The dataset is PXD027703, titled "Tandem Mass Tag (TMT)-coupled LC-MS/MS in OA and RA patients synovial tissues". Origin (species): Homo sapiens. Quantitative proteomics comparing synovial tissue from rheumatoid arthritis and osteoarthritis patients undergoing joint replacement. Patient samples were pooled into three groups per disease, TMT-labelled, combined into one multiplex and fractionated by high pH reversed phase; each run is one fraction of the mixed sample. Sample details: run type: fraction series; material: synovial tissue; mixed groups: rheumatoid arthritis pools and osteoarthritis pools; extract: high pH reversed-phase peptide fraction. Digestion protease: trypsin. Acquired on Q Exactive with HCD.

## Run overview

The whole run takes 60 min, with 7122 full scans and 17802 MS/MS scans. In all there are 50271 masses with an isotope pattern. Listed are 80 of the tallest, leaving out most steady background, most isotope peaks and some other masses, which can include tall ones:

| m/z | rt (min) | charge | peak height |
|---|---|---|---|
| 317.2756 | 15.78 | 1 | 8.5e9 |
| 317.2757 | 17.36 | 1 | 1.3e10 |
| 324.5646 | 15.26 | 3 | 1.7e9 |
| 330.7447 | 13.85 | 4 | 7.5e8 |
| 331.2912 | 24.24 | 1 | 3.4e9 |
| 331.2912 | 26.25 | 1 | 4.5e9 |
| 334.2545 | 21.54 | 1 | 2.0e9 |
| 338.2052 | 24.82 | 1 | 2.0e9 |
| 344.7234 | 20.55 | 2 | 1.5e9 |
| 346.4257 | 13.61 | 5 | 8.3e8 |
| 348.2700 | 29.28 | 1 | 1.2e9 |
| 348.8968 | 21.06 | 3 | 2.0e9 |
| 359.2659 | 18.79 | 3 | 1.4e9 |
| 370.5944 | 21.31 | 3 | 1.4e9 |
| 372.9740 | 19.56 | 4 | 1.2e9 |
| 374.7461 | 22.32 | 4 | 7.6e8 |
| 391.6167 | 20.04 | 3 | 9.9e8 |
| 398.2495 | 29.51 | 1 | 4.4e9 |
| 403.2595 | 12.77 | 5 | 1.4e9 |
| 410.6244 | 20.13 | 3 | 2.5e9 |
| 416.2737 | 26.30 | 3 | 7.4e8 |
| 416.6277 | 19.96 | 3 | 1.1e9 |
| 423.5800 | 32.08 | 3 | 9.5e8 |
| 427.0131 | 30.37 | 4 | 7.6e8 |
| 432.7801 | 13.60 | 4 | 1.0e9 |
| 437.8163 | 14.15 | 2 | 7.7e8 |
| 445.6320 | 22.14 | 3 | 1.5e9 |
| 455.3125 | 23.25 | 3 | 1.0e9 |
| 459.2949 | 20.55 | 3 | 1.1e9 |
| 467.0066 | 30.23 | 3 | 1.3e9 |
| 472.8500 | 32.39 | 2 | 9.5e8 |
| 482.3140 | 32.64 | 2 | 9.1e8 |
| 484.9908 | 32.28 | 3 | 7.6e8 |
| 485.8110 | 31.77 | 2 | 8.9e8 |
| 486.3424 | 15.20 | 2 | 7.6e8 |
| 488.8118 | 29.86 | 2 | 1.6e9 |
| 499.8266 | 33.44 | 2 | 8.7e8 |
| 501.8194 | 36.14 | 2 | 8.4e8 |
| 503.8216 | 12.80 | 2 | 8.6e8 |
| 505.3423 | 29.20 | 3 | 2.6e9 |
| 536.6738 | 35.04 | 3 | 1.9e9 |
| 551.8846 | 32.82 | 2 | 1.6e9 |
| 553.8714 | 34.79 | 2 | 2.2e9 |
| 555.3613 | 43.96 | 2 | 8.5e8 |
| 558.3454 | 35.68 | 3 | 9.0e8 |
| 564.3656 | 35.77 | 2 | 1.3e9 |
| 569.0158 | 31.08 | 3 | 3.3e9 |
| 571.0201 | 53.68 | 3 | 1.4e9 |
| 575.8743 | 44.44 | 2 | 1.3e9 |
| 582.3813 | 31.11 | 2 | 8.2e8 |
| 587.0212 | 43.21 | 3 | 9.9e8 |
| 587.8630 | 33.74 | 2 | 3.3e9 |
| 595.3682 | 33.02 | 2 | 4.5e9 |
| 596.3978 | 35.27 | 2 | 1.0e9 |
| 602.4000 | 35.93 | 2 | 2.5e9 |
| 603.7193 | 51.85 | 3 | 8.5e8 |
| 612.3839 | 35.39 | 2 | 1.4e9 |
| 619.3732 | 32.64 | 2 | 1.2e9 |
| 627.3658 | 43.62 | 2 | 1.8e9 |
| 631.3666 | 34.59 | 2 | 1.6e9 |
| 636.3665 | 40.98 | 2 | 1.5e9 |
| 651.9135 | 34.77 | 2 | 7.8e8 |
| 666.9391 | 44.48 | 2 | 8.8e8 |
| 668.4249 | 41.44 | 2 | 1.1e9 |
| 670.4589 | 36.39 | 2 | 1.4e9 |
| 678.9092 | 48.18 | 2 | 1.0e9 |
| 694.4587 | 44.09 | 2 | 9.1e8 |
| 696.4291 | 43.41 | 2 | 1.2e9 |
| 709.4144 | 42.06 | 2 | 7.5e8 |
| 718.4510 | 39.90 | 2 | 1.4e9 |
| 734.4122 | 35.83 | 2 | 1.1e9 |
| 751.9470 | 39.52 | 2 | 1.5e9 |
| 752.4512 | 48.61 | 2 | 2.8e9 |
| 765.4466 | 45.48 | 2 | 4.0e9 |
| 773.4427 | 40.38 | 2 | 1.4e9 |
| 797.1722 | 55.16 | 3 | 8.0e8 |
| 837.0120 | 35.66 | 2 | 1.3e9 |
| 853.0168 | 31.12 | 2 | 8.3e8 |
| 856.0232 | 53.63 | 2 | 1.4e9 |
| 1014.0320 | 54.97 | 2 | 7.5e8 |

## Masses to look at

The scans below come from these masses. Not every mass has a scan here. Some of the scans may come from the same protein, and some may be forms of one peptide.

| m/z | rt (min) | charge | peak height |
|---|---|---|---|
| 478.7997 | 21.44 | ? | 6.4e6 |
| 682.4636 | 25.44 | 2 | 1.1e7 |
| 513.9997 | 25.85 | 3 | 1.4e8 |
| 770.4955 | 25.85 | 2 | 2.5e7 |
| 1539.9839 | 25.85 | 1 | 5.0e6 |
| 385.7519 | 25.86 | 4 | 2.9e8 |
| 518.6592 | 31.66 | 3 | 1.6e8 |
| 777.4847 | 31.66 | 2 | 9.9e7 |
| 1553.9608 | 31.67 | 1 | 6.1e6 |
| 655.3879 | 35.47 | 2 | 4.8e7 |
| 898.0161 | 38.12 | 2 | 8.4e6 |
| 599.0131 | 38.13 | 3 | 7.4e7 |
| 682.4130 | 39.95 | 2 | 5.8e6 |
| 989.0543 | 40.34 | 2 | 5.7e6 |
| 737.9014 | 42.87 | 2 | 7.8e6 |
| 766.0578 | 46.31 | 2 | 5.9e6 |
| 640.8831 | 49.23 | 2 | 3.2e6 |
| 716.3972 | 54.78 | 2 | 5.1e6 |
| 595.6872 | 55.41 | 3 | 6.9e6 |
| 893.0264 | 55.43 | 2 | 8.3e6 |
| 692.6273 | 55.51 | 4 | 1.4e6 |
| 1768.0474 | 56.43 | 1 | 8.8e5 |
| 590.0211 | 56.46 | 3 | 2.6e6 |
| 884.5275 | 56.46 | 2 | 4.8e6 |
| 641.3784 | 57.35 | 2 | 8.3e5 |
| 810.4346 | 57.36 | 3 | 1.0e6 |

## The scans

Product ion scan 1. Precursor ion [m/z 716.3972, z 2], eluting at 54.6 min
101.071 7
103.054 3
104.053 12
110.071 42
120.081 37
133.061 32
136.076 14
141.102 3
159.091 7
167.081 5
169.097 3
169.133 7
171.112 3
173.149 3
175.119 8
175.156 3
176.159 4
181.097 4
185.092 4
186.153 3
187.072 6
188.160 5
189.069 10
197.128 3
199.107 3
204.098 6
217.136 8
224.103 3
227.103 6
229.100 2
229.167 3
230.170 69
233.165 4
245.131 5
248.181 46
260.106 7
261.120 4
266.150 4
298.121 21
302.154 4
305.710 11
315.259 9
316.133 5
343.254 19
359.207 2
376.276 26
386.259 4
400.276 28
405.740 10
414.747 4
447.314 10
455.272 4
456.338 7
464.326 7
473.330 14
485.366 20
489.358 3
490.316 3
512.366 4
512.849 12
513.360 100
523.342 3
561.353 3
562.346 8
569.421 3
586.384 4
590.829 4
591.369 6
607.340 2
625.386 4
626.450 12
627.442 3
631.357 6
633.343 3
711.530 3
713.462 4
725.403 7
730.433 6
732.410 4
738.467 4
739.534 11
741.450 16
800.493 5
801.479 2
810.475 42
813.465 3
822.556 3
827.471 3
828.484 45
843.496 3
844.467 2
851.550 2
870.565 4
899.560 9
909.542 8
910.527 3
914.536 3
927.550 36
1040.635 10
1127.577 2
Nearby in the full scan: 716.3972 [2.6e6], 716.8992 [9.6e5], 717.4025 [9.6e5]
Plausible peptides:
#1 [TMT6plex]-LGIPMSVLMGAN: 99%
Protein: Glycerol-3-phosphate dehydrogenase [NAD(+)], cytoplasmic (GPD1, P21695)
Fragment assignments: {"104.053": "M immonium", "133.061": "y1", "187.072": "y2-NH3", "204.098": "y2", "230.170": "cleaved tag", "260.106": "MGA internal", "261.120": "y3", "298.121": "PMS-H2O internal", "302.154": "LMG internal", "315.259": "a1", "316.133": "PMS internal", "343.254": "b1", "400.276": "b2", "485.366": "a3", "513.360": "b3", "713.462": "a5", "741.450": "b5", "800.493": "a6", "810.475": "b6-H2O", "828.484": "b6", "899.560": "a7", "909.542": "b7-H2O", "927.550": "b7", "1040.635": "b8"}

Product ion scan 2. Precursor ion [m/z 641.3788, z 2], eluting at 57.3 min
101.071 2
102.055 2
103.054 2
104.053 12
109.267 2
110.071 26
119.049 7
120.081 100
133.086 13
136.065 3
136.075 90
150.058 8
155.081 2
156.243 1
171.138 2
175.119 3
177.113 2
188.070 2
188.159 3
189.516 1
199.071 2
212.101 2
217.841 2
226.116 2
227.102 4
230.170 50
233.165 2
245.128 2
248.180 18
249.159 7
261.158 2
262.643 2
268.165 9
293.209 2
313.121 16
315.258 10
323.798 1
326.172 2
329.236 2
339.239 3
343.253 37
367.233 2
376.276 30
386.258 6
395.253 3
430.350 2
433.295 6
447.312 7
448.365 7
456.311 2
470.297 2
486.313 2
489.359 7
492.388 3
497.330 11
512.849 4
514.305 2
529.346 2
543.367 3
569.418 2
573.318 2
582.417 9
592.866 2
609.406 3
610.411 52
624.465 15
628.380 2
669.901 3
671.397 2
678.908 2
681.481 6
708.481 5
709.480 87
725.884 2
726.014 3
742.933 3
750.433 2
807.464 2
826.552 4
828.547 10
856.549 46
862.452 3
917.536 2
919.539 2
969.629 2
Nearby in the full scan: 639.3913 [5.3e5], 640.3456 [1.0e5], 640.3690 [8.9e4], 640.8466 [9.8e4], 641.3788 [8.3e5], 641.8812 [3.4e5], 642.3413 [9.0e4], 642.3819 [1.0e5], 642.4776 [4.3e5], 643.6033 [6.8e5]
Plausible peptides:
#1 [TMT6plex]-LPGLVFLYM: 99%
Protein: Prolargin (PRELP, P51888)
Fragment assignments: {"104.053": "M immonium", "120.081": "F immonium", "136.075": "Y immonium", "150.058": "y1", "155.081": "PG internal", "230.170": "cleaved tag", "233.165": "FL-CO internal", "261.158": "FL internal", "268.165": "PGL internal", "313.121": "y2", "315.258": "a1", "343.253": "b1", "367.233": "PGLV internal", "497.330": "b3", "514.305": "PGLVF internal", "582.417": "a4", "610.411": "b4", "681.481": "a5", "709.480": "b5", "856.549": "b6", "969.629": "b7"}

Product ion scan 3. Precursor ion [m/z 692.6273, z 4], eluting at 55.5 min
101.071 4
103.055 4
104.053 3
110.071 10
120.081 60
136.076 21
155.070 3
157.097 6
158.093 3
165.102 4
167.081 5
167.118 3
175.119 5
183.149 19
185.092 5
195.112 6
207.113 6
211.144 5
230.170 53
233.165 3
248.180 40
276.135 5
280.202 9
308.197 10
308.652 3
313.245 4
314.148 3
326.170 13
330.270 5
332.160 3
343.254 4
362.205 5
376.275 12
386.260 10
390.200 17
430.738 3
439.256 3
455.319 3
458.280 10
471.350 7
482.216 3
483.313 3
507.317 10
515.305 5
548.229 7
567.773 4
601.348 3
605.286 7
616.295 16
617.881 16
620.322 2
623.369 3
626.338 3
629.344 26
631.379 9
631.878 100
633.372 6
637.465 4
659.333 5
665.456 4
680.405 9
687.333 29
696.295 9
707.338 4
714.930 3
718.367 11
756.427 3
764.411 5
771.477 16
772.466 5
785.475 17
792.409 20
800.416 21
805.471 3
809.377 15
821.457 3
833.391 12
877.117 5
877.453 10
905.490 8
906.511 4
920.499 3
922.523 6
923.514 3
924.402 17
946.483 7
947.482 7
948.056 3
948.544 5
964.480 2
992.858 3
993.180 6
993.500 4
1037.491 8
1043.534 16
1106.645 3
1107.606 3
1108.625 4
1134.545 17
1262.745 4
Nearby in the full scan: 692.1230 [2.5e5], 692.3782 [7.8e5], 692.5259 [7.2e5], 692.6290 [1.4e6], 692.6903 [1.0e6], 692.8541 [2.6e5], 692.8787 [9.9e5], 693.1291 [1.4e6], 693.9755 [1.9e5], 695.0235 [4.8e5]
Plausible peptides:
#1 [TMT6plex]-LDGNYLK[TMT6plex]PPIPLDLMM[Oxidation]C[Carbamidomethyl]FR: 55%
#2 [TMT6plex]-LDGNYLK[TMT6plex]PPIPLDLM[Oxidation]MC[Carbamidomethyl]FR: 45%
Protein: Prolargin (PRELP, P51888)
Fragment assignments under the best match: {"104.053": "M immonium", "120.081": "F immonium", "136.076": "Y immonium", "158.093": "y1-NH3", "175.119": "y1", "230.170": "cleaved tag", "308.197": "PPI internal", "326.170": "PLD internal", "343.254": "b1", "439.256": "IPLD internal", "458.280": "b2", "482.216": "y3", "515.305": "b3", "601.348": "a4", "623.369": "b7-NH3++", "629.344": "b4", "631.878": "b7++", "665.456": "LK[TMT6plex]PP internal", "680.405": "b8++", "696.295": "y5-CH4SO", "764.411": "a5", "785.475": "b10++", "792.409": "b5", "809.377": "y6-CH4SO", "905.490": "b6", "924.402": "y7-CH4SO", "948.056": "b13++", "1037.491": "y8-CH4SO", "1134.545": "y9-CH4SO", "1262.745": "b7"}

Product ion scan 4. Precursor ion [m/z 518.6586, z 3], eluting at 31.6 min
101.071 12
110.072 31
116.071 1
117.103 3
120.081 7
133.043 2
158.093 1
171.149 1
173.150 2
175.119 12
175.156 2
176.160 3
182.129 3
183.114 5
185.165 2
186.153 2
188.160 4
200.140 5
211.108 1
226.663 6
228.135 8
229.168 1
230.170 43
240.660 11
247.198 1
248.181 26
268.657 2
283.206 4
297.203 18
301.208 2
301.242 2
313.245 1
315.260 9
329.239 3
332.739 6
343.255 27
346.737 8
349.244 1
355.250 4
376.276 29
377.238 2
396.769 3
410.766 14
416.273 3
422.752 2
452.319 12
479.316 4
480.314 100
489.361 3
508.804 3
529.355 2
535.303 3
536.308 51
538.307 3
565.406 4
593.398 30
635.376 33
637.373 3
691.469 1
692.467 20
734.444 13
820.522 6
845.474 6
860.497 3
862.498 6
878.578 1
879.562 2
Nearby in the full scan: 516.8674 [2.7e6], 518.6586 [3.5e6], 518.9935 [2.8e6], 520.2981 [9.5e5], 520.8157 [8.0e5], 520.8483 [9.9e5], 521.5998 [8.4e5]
Plausible peptides:
#1 [TMT6plex]-LHIVQVVC[Carbamidomethyl]K[TMT6plex]: 99%
Protein: Chloride intracellular channel protein 1 (CLIC1, O00299)
Fragment assignments: {"101.071": "Q immonium", "110.072": "H immonium", "133.043": "C(cam) immonium", "200.140": "VQ-CO internal", "228.135": "VQ internal", "230.170": "cleaved tag", "240.660": "b2++", "268.657": "y2++", "297.203": "b3++", "315.260": "a1", "343.255": "b1", "346.737": "b4++", "376.276": "y1", "410.766": "b5++", "452.319": "a2", "480.314": "b2", "536.308": "y2", "565.406": "a3", "593.398": "b3", "635.376": "y3", "692.467": "b4", "734.444": "y4", "820.522": "b5", "845.474": "y5-NH3", "862.498": "y5"}

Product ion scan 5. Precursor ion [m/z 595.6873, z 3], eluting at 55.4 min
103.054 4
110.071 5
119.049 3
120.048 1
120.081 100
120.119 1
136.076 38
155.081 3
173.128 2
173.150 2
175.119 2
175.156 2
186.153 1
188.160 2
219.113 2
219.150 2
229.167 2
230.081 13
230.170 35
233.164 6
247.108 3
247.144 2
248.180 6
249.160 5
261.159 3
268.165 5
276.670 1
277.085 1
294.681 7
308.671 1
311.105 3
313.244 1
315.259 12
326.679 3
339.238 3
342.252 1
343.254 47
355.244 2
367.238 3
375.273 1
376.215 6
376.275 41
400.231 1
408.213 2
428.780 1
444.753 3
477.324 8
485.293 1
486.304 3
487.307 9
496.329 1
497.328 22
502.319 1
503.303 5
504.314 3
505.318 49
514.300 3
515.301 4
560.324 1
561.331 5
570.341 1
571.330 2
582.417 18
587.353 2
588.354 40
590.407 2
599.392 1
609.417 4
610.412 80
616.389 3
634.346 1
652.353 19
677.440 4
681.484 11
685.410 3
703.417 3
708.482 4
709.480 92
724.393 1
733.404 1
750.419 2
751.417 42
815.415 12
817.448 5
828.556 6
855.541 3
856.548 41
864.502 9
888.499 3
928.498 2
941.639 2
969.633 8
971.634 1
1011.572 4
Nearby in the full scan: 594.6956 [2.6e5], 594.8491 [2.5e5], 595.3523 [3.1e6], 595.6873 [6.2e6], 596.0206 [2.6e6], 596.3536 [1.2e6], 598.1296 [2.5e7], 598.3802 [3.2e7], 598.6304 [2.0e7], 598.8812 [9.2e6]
Plausible peptides:
#1 [TMT6plex]-LPGLVFLYM[Oxidation]EK[TMT6plex] picked at isotope +1: 99%
Protein: Prolargin (PRELP, P51888)
Fragment assignments: {"120.081": "F immonium", "136.076": "Y immonium", "155.081": "PG internal", "219.150": "VF-CO internal", "230.170": "cleaved tag", "233.164": "FL-CO internal", "247.144": "VF internal", "261.159": "FL internal", "268.165": "PGL internal", "277.085": "M[Oxidation]E internal", "294.681": "y3-CH4SO++", "311.105": "YM[Oxidation] internal", "315.259": "a1", "326.679": "y3++", "343.254": "b1", "376.215": "y4-CH4SO++", "376.275": "y1", "408.213": "y4++", "487.307": "y2-H2O", "497.328": "b3", "505.318": "y2", "514.300": "PGLVF internal", "515.301": "PGLVF internal iso1", "582.417": "a4", "588.354": "y3-CH4SO", "610.412": "b4", "634.346": "y3-H2O", "652.353": "y3", "681.484": "a5", "709.480": "b5", "751.417": "y4-CH4SO", "815.415": "y4", "828.556": "a6", "856.548": "b6", "864.502": "y5-CH4SO", "928.498": "y5", "941.639": "a7", "969.633": "b7", "1011.572": "y6-CH4SO"}

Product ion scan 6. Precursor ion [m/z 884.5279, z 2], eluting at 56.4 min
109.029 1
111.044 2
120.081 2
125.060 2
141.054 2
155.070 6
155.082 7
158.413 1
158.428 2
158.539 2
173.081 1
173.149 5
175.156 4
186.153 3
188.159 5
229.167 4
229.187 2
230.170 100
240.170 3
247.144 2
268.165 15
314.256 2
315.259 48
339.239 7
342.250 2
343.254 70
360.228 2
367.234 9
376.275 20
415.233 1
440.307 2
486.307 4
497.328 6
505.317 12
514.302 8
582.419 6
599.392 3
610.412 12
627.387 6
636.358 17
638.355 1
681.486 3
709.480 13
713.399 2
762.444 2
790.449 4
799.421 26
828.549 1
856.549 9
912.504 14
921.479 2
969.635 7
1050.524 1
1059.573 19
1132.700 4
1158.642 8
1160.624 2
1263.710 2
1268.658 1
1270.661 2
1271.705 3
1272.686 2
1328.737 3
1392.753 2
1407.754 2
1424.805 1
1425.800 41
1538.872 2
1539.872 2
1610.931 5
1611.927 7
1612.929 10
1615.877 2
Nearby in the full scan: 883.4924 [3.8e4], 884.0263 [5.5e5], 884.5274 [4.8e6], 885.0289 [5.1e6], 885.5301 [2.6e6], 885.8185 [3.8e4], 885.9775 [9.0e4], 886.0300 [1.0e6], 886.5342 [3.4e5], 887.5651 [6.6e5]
Compared with scan 2, the neutral mass is about 486.30 Da heavier. Shared peaks include that scan's b1, b3, b4, b5, b6 and b7. Moved by the same mass: scan 2's y1 to 636.358 (y3 here), y2 to 799.421 (y4 here).
Plausible peptides:
#1 [TMT6plex]-LPGLVFLYMEK[TMT6plex]: 99%
Protein: Prolargin (PRELP, P51888)
Fragment assignments: {"120.081": "F immonium", "155.082": "PG internal", "230.170": "cleaved tag", "247.144": "VF internal", "268.165": "PGL internal", "315.259": "a1", "343.254": "b1", "360.228": "LVF internal", "367.234": "PGLV internal", "376.275": "y1", "440.307": "b2", "497.328": "b3", "505.317": "y2", "514.302": "PGLVF internal", "582.419": "a4", "610.412": "b4", "627.387": "PGLVFL internal", "636.358": "y3", "681.486": "a5", "709.480": "b5", "713.399": "y10++", "799.421": "y4", "828.549": "a6", "856.549": "b6", "912.504": "y5", "969.635": "b7", "1059.573": "y6", "1132.700": "b8", "1158.642": "y7", "1328.737": "y9", "1425.800": "y10"}

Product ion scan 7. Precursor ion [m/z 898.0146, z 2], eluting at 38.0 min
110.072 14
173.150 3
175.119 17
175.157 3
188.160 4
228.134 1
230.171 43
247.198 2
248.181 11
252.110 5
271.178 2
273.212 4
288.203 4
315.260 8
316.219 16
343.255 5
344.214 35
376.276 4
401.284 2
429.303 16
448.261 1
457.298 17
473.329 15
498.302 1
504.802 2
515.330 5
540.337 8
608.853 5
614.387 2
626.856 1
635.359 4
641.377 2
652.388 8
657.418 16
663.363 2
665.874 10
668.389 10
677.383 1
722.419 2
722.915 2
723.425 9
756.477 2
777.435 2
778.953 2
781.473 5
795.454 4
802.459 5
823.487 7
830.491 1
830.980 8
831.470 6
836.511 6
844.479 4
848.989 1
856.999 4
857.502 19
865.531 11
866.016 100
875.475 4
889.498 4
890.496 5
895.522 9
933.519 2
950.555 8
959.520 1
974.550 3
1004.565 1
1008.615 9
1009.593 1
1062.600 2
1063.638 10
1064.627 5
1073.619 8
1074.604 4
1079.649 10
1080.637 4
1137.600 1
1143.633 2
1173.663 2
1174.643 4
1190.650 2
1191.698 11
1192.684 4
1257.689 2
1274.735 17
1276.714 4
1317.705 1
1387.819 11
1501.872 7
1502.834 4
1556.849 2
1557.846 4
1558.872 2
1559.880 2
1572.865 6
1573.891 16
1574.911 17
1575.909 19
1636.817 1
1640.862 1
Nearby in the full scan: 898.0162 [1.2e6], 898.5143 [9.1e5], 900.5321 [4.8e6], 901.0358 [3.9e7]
Plausible peptides:
#1 [TMT6plex]-NLM[Oxidation]QLNLAHNILR: 99%
Protein: Prolargin (PRELP, P51888)
Fragment assignments: {"110.072": "H immonium", "175.119": "y1", "230.171": "cleaved tag", "271.178": "y2-NH3", "288.203": "y2", "316.219": "a1", "344.214": "b1", "401.284": "y3", "429.303": "a2", "457.298": "b2", "498.302": "y4-NH3", "515.330": "y4", "540.337": "b3-CH4SO", "635.359": "y5-NH3", "652.388": "y5", "668.389": "b4-CH4SO", "723.425": "y6", "781.473": "b5-CH4SO", "836.511": "y7", "866.016": "precursor-CH4SO++", "889.498": "precursor-NH3++", "895.522": "b6-CH4SO", "933.519": "y8-NH3", "950.555": "y8", "959.520": "b6", "1063.638": "y9", "1079.649": "b8-CH4SO", "1143.633": "b8", "1191.698": "y10", "1274.735": "y11-CH4SO", "1387.819": "y12-CH4SO"}

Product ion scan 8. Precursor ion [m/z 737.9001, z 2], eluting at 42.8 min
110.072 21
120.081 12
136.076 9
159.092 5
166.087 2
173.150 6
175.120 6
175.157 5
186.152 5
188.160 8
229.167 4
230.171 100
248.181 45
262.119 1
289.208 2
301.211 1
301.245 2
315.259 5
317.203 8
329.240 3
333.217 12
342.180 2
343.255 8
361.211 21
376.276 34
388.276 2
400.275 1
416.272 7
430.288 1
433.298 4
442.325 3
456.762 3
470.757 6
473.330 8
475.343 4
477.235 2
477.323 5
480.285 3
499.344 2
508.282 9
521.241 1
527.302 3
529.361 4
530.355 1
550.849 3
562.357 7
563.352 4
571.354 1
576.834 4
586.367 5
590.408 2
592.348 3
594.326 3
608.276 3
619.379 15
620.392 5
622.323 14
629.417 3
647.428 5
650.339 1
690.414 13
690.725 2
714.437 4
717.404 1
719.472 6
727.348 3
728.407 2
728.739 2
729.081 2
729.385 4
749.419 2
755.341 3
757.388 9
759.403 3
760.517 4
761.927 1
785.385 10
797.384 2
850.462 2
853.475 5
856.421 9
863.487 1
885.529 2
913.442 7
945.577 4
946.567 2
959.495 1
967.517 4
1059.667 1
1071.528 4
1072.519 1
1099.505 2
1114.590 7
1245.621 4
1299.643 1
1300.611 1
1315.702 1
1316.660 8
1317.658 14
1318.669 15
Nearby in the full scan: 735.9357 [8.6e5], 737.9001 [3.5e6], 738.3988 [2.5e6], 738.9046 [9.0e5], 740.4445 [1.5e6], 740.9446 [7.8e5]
Plausible peptides:
#1 [TMT6plex]-MFNYAGWK[TMT6plex]: 99%
Protein: Ceramide synthase 2 (CERS2, Q96G23)
Fragment assignments: {"120.081": "F immonium", "136.076": "Y immonium", "159.092": "W immonium", "230.171": "cleaved tag", "333.217": "a1", "361.211": "b1", "376.276": "y1", "480.285": "a2", "508.282": "b2", "562.357": "y2", "594.326": "a3", "619.379": "y3", "622.323": "b3", "690.414": "y4", "729.385": "precursor-NH3++", "757.388": "a4", "785.385": "b4", "853.475": "y5", "856.421": "b5", "913.442": "b6", "967.517": "y6", "1114.590": "y7"}

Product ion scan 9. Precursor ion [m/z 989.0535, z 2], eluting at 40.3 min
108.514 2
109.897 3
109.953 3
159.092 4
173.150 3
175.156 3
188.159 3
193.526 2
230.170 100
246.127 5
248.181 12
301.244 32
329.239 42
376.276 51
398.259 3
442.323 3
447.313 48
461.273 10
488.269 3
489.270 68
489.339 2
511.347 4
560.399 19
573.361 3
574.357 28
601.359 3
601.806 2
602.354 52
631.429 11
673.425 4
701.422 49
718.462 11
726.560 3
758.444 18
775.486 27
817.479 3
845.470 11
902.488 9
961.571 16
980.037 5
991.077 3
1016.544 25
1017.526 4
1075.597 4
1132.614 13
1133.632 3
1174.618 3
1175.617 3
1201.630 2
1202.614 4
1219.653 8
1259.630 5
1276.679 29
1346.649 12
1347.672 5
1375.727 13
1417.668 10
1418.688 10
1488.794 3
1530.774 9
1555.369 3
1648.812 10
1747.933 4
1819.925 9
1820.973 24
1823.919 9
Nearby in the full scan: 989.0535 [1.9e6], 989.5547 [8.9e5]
Plausible peptides:
#1 [TMT6plex]-VC[Carbamidomethyl]IVGSGNWGSAIAK[TMT6plex]: 99%
Protein: Glycerol-3-phosphate dehydrogenase [NAD(+)], cytoplasmic (GPD1, P21695)
Fragment assignments: {"159.092": "W immonium", "230.170": "cleaved tag", "301.244": "a1", "329.239": "b1", "376.276": "y1", "447.313": "y2", "461.273": "a2", "489.270": "b2", "560.399": "y3", "574.357": "a3", "602.354": "b3", "631.429": "y4", "673.425": "a4", "701.422": "b4", "718.462": "y5", "758.444": "b5", "775.486": "y6", "817.479": "a6", "845.470": "b6", "902.488": "b7", "961.571": "y7", "980.037": "precursor-H2O++", "1016.544": "b8", "1075.597": "y8", "1132.614": "y9", "1174.618": "a9", "1175.617": "a9 iso1", "1201.630": "y10-H2O", "1202.614": "b9", "1219.653": "y10", "1259.630": "b10", "1276.679": "y11", "1346.649": "b11", "1375.727": "y12", "1530.774": "b13"}

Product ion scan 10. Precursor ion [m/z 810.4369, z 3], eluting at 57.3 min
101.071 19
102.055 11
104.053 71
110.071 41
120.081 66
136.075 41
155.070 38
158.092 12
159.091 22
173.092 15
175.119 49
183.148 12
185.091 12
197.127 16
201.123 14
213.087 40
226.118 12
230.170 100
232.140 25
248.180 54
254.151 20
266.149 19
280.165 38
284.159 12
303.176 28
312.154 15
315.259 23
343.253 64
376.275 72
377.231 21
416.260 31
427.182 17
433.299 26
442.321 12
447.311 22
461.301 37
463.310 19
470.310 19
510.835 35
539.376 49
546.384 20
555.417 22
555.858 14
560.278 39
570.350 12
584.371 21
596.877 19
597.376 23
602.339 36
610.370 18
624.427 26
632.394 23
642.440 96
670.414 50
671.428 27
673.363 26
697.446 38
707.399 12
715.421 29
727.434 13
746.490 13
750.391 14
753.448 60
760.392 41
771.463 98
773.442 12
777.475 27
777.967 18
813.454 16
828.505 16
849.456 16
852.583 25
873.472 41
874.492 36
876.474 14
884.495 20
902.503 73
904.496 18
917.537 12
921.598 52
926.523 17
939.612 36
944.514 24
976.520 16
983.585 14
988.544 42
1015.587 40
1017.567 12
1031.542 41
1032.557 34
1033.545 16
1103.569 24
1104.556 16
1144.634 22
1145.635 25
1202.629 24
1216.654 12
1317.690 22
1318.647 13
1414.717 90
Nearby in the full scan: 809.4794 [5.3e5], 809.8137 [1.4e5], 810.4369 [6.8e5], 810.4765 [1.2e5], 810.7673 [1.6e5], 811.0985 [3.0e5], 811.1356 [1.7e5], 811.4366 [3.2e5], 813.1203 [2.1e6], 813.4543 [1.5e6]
Plausible peptides:
#1 [TMT6plex]-LPVMTMIPDVDC[Carbamidomethyl]LLWAIGR: 99%
Protein: Glutathione reductase, mitochondrial (GSR, P00390)
Fragment assignments: {"104.053": "M immonium", "158.092": "y1-NH3", "159.091": "W immonium", "175.119": "y1", "230.170": "cleaved tag", "232.140": "y2", "312.154": "PDV internal", "315.259": "a1", "343.253": "b1", "416.260": "y4", "427.182": "PDVD internal", "539.376": "b3", "602.339": "y5", "670.414": "b4", "715.421": "y6", "753.448": "b5-H2O", "771.463": "b5", "828.505": "y7", "884.495": "b6-H2O", "902.503": "b6", "988.544": "y8", "1015.587": "b7", "1103.569": "y9", "1202.629": "y10", "1414.717": "y12"}

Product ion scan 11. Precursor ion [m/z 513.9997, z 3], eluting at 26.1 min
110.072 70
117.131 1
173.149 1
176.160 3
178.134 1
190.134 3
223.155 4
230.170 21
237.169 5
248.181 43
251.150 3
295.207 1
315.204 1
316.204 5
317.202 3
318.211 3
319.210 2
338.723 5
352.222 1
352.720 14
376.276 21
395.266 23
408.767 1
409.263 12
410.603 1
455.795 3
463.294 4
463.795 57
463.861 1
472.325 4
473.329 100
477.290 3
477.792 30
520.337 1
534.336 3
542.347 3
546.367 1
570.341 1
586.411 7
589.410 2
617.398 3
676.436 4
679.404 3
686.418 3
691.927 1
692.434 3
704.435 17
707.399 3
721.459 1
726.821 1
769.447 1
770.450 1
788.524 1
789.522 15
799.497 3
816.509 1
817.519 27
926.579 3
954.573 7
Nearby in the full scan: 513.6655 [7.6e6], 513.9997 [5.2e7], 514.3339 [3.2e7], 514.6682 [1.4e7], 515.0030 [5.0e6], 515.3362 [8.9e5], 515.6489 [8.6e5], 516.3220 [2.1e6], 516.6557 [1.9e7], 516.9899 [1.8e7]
Plausible peptides:
#1 [TMT6plex]-K[TMT6plex]ETHLPK[TMT6plex]: 90%
Protein: DBF4-type zinc finger-containing protein 2 (ZDBF2, Q9HCK1)
Fragment assignments: {"110.072": "H immonium", "223.155": "HL-CO internal", "230.170": "cleaved tag", "237.169": "y2++", "251.150": "HL internal", "376.276": "y1", "409.263": "b3++", "473.329": "y2", "477.290": "y6++", "477.792": "b4++", "534.336": "b5++", "586.411": "y3", "789.522": "a3", "817.519": "b3", "926.579": "a4", "954.573": "b4"}

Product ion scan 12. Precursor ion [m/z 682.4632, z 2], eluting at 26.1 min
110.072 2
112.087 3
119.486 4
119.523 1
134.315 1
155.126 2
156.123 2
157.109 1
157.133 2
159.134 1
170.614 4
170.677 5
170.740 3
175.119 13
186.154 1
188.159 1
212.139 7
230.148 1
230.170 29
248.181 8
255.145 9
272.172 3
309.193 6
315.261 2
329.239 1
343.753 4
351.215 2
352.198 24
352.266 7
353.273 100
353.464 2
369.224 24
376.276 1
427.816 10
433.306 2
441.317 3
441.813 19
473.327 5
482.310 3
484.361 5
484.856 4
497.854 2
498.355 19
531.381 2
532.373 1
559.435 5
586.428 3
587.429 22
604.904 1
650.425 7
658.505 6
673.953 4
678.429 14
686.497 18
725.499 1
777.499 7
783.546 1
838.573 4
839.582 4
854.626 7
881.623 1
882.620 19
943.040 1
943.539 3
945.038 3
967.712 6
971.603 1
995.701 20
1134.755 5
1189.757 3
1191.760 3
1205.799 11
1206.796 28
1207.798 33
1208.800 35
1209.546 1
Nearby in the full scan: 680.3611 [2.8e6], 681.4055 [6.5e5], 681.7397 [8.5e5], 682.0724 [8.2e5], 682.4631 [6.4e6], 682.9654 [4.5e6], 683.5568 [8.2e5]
Plausible peptides:
#1 [TMT6plex]-K[TMT6plex]VPVIPPR: 99%
Protein: Prolargin (PRELP, P51888)
Fragment assignments: {"112.087": "R-NH3 immonium", "157.109": "y1-H2O", "175.119": "y1", "230.170": "cleaved tag", "255.145": "y2-NH3", "272.172": "y2", "351.215": "y3-H2O", "352.198": "y3-NH3", "369.224": "y3", "441.813": "b4++", "482.310": "y4", "498.355": "b5++", "559.435": "a1", "587.429": "b1", "658.505": "a2", "673.953": "precursor-NH3++", "678.429": "y6", "686.497": "b2", "777.499": "y7", "783.546": "b3", "854.626": "a4", "882.620": "b4", "967.712": "a5", "995.701": "b5"}

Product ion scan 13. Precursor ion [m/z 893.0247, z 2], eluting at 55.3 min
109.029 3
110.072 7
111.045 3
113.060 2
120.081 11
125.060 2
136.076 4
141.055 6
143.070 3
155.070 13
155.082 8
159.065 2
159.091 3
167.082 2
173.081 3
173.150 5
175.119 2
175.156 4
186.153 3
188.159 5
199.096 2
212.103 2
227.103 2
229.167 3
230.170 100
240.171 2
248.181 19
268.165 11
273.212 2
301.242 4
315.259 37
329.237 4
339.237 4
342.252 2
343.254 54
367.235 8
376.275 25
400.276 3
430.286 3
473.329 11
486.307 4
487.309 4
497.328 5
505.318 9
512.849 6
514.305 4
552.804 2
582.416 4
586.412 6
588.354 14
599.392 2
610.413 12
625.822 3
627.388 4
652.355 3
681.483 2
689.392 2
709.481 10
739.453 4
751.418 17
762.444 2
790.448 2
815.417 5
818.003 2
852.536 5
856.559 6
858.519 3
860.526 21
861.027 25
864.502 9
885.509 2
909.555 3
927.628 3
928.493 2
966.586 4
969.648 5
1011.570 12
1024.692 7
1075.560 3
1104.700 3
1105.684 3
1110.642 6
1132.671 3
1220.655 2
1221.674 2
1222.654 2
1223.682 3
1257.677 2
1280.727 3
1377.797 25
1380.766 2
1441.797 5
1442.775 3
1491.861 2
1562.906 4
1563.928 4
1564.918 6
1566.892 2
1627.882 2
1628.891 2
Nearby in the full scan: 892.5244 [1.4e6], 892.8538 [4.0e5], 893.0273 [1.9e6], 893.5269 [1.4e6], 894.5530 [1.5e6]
Plausible peptides:
#1 [TMT6plex]-LPGLVFLYM[Oxidation]EK[TMT6plex] picked at isotope +1: 99%
Protein: Prolargin (PRELP, P51888)
Fragment assignments: {"120.081": "F immonium", "136.076": "Y immonium", "230.170": "cleaved tag", "268.165": "PGL internal", "315.259": "a1", "343.254": "b1", "367.235": "PGLV internal", "376.275": "y1", "487.309": "y2-H2O", "497.328": "b3", "505.318": "y2", "514.305": "PGLVF internal", "582.416": "a4", "588.354": "y3-CH4SO", "610.413": "b4", "627.388": "PGLVFL internal", "652.355": "y3", "681.483": "a5", "709.481": "b5", "751.418": "y4-CH4SO", "815.417": "y4", "860.526": "precursor-CH4SO++", "861.027": "precursor-CH4SO++ iso1", "864.502": "y5-CH4SO", "928.493": "y5", "1011.570": "y6-CH4SO", "1075.560": "y6", "1110.642": "y7-CH4SO", "1377.797": "y10-CH4SO", "1441.797": "y10"}

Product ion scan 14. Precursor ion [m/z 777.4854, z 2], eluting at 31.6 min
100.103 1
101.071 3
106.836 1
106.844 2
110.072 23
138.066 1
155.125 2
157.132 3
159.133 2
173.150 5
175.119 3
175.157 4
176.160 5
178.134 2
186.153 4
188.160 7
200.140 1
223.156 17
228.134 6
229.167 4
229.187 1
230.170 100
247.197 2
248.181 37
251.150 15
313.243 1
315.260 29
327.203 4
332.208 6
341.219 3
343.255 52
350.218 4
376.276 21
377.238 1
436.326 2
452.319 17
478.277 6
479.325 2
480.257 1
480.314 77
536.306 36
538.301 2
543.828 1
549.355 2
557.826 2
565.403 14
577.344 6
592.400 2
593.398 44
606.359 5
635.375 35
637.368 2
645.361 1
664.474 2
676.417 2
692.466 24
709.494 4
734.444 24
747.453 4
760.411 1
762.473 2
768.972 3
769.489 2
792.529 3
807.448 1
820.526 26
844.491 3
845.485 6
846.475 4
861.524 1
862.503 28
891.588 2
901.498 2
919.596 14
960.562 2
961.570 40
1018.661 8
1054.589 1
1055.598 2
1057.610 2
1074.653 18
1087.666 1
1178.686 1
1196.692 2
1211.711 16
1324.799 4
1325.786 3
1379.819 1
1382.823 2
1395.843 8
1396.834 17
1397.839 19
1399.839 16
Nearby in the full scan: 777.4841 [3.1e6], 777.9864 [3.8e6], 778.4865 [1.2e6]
The same neutral mass as scan 4, in a different charge state and at about the same time. The peaks in common include that scan's b3, b4, b5, y1, y2, y3, y4 and y5.
Plausible peptides:
#1 [TMT6plex]-LHIVQVVC[Carbamidomethyl]K[TMT6plex]: 99%
Protein: Chloride intracellular channel protein 1 (CLIC1, O00299)
Fragment assignments: {"101.071": "Q immonium", "110.072": "H immonium", "200.140": "VQ-CO internal", "223.156": "HI-CO internal", "228.134": "VQ internal", "230.170": "cleaved tag", "251.150": "HI internal", "315.260": "a1", "327.203": "VQV internal", "341.219": "IVQ internal", "343.255": "b1", "350.218": "HIV internal", "376.276": "y1", "452.319": "a2", "478.277": "HIVQ internal", "480.314": "b2", "536.306": "y2", "565.403": "a3", "593.398": "b3", "606.359": "y8++", "635.375": "y3", "664.474": "a4", "692.466": "b4", "734.444": "y4", "768.972": "precursor-NH3++", "792.529": "a5", "820.526": "b5", "862.503": "y5", "919.596": "b6", "961.570": "y6", "1018.661": "b7", "1074.653": "y7", "1178.686": "b8", "1211.711": "y8"}

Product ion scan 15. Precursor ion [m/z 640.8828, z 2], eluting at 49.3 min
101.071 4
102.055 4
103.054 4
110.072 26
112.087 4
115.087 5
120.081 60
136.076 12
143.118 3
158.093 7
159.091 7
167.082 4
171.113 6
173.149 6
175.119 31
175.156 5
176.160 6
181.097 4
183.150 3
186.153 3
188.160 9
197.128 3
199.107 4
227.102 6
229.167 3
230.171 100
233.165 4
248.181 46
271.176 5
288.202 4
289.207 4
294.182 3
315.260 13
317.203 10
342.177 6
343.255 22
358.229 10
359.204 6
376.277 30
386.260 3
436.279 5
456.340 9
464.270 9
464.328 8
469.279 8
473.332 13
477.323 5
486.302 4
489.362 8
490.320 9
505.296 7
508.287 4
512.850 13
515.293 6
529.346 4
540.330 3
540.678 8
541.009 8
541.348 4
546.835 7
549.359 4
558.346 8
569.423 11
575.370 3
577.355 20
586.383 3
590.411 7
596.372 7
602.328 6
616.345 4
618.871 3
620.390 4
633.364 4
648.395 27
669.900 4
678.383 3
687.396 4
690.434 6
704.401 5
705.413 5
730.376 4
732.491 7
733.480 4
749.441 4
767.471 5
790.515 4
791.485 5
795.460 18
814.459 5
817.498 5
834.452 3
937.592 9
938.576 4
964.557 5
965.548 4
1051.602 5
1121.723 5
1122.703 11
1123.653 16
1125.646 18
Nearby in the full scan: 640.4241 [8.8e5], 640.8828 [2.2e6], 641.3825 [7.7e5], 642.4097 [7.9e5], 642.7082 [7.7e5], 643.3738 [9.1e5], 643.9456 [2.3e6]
Plausible peptides:
#1 [TMT6plex]-SFLAFPTLR: 99%
Protein: Agrin (AGRN, O00468)
Fragment assignments: {"112.087": "R-NH3 immonium", "120.081": "F immonium", "158.093": "y1-NH3", "175.119": "y1", "230.171": "cleaved tag", "271.176": "y2-NH3", "288.202": "y2", "289.207": "a1", "317.203": "b1", "436.279": "a2", "464.270": "b2", "469.279": "y4-NH3", "486.302": "y4", "549.359": "a3", "577.355": "b3", "616.345": "y5-NH3", "633.364": "y5", "648.395": "b4", "704.401": "y6", "795.460": "b5", "817.498": "y7", "964.557": "y8"}

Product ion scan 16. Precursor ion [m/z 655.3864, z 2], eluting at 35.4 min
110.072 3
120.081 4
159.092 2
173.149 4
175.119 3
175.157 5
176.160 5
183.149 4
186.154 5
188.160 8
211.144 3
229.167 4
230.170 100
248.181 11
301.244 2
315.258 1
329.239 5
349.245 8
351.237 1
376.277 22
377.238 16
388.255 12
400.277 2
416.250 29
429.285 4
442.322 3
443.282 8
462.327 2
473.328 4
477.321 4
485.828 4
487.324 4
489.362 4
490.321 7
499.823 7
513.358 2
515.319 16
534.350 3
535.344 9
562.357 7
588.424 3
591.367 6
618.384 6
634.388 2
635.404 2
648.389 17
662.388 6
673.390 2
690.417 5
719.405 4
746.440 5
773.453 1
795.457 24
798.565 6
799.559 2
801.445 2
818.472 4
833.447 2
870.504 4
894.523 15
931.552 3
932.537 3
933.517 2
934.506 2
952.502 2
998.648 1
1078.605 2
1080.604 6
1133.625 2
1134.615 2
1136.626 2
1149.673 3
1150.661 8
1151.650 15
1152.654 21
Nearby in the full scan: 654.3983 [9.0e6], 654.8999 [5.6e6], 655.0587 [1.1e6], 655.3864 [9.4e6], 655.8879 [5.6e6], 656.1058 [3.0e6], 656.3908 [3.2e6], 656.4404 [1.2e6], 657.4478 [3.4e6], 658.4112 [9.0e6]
Plausible peptides:
#1 [TMT6plex]-WVFGGGTK[TMT6plex]: 99%
Fragment assignments: {"120.081": "F immonium", "159.092": "W immonium", "230.170": "cleaved tag", "376.277": "y1", "388.255": "a1", "416.250": "b1", "477.321": "y2", "487.324": "a2", "515.319": "b2", "534.350": "y3", "591.367": "y4", "634.388": "a3", "648.389": "y5", "662.388": "b3", "719.405": "b4", "795.457": "y6", "833.447": "b6", "894.523": "y7", "934.506": "b7"}

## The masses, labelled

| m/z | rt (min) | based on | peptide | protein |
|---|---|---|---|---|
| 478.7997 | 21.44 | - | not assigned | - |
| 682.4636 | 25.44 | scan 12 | [TMT6plex]-K[TMT6plex]VPVIPPR | PRELP |
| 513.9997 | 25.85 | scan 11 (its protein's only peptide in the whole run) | [TMT6plex]-K[TMT6plex]ETHLPK[TMT6plex] | ZDBF2 (rests on one peptide) |
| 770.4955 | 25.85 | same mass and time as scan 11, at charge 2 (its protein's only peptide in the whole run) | [TMT6plex]-K[TMT6plex]ETHLPK[TMT6plex] | ZDBF2 (rests on one peptide) |
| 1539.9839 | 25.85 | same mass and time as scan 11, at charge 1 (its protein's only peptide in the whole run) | [TMT6plex]-K[TMT6plex]ETHLPK[TMT6plex] | ZDBF2 (rests on one peptide) |
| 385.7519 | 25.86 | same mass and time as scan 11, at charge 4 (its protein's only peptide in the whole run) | [TMT6plex]-K[TMT6plex]ETHLPK[TMT6plex] | ZDBF2 (rests on one peptide) |
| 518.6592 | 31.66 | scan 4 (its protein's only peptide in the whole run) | [TMT6plex]-LHIVQVVC[Carbamidomethyl]K[TMT6plex] | CLIC1 (rests on one peptide) |
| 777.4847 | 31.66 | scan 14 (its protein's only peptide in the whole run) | [TMT6plex]-LHIVQVVC[Carbamidomethyl]K[TMT6plex] | CLIC1 (rests on one peptide) |
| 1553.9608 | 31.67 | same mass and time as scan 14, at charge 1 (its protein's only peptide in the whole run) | [TMT6plex]-LHIVQVVC[Carbamidomethyl]K[TMT6plex] | CLIC1 (rests on one peptide) |
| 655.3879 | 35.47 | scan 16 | [TMT6plex]-WVFGGGTK[TMT6plex] | - |
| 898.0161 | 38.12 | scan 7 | [TMT6plex]-NLM[Oxidation]QLNLAHNILR | PRELP |
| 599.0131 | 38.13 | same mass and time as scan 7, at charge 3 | [TMT6plex]-NLM[Oxidation]QLNLAHNILR | PRELP |
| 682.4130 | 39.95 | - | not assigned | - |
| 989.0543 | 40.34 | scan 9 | [TMT6plex]-VC[Carbamidomethyl]IVGSGNWGSAIAK[TMT6plex] | GPD1 |
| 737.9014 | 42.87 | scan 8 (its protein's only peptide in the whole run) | [TMT6plex]-MFNYAGWK[TMT6plex] | CERS2 (rests on one peptide) |
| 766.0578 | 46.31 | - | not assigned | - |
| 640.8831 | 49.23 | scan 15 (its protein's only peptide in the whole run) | [TMT6plex]-SFLAFPTLR | AGRN (rests on one peptide) |
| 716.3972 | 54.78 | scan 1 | [TMT6plex]-LGIPMSVLMGAN | GPD1 |
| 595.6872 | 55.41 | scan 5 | [TMT6plex]-LPGLVFLYM[Oxidation]EK[TMT6plex] picked at isotope +1 | PRELP |
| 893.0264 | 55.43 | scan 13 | [TMT6plex]-LPGLVFLYM[Oxidation]EK[TMT6plex] picked at isotope +1 | PRELP |
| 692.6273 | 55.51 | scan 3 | [TMT6plex]-LDGNYLK[TMT6plex]PPIPLDLMM[Oxidation]C[Carbamidomethyl]FR (site uncertain) | PRELP |
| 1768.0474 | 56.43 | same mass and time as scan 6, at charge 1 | [TMT6plex]-LPGLVFLYMEK[TMT6plex] | PRELP |
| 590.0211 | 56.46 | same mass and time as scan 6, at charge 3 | [TMT6plex]-LPGLVFLYMEK[TMT6plex] | PRELP |
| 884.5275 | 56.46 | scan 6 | [TMT6plex]-LPGLVFLYMEK[TMT6plex] | PRELP |
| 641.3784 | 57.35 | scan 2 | [TMT6plex]-LPGLVFLYM | PRELP |
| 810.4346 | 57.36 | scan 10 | [TMT6plex]-LPVMTMIPDVDC[Carbamidomethyl]LLWAIGR | GSR |

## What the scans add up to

- Scans 1 and 9: 2 peptides of Glycerol-3-phosphate dehydrogenase [NAD(+)], cytoplasmic (GPD1, P21695). These scans cover residues 6-20 and 140-151 of its 349 residues.
- Scans 2, 3, 5, 6, 7, 12 and 13: 5 peptides of Prolargin (PRELP, P51888). These scans cover residues 96-103, 149-159, 222-234 and 357-375 of its 382 residues.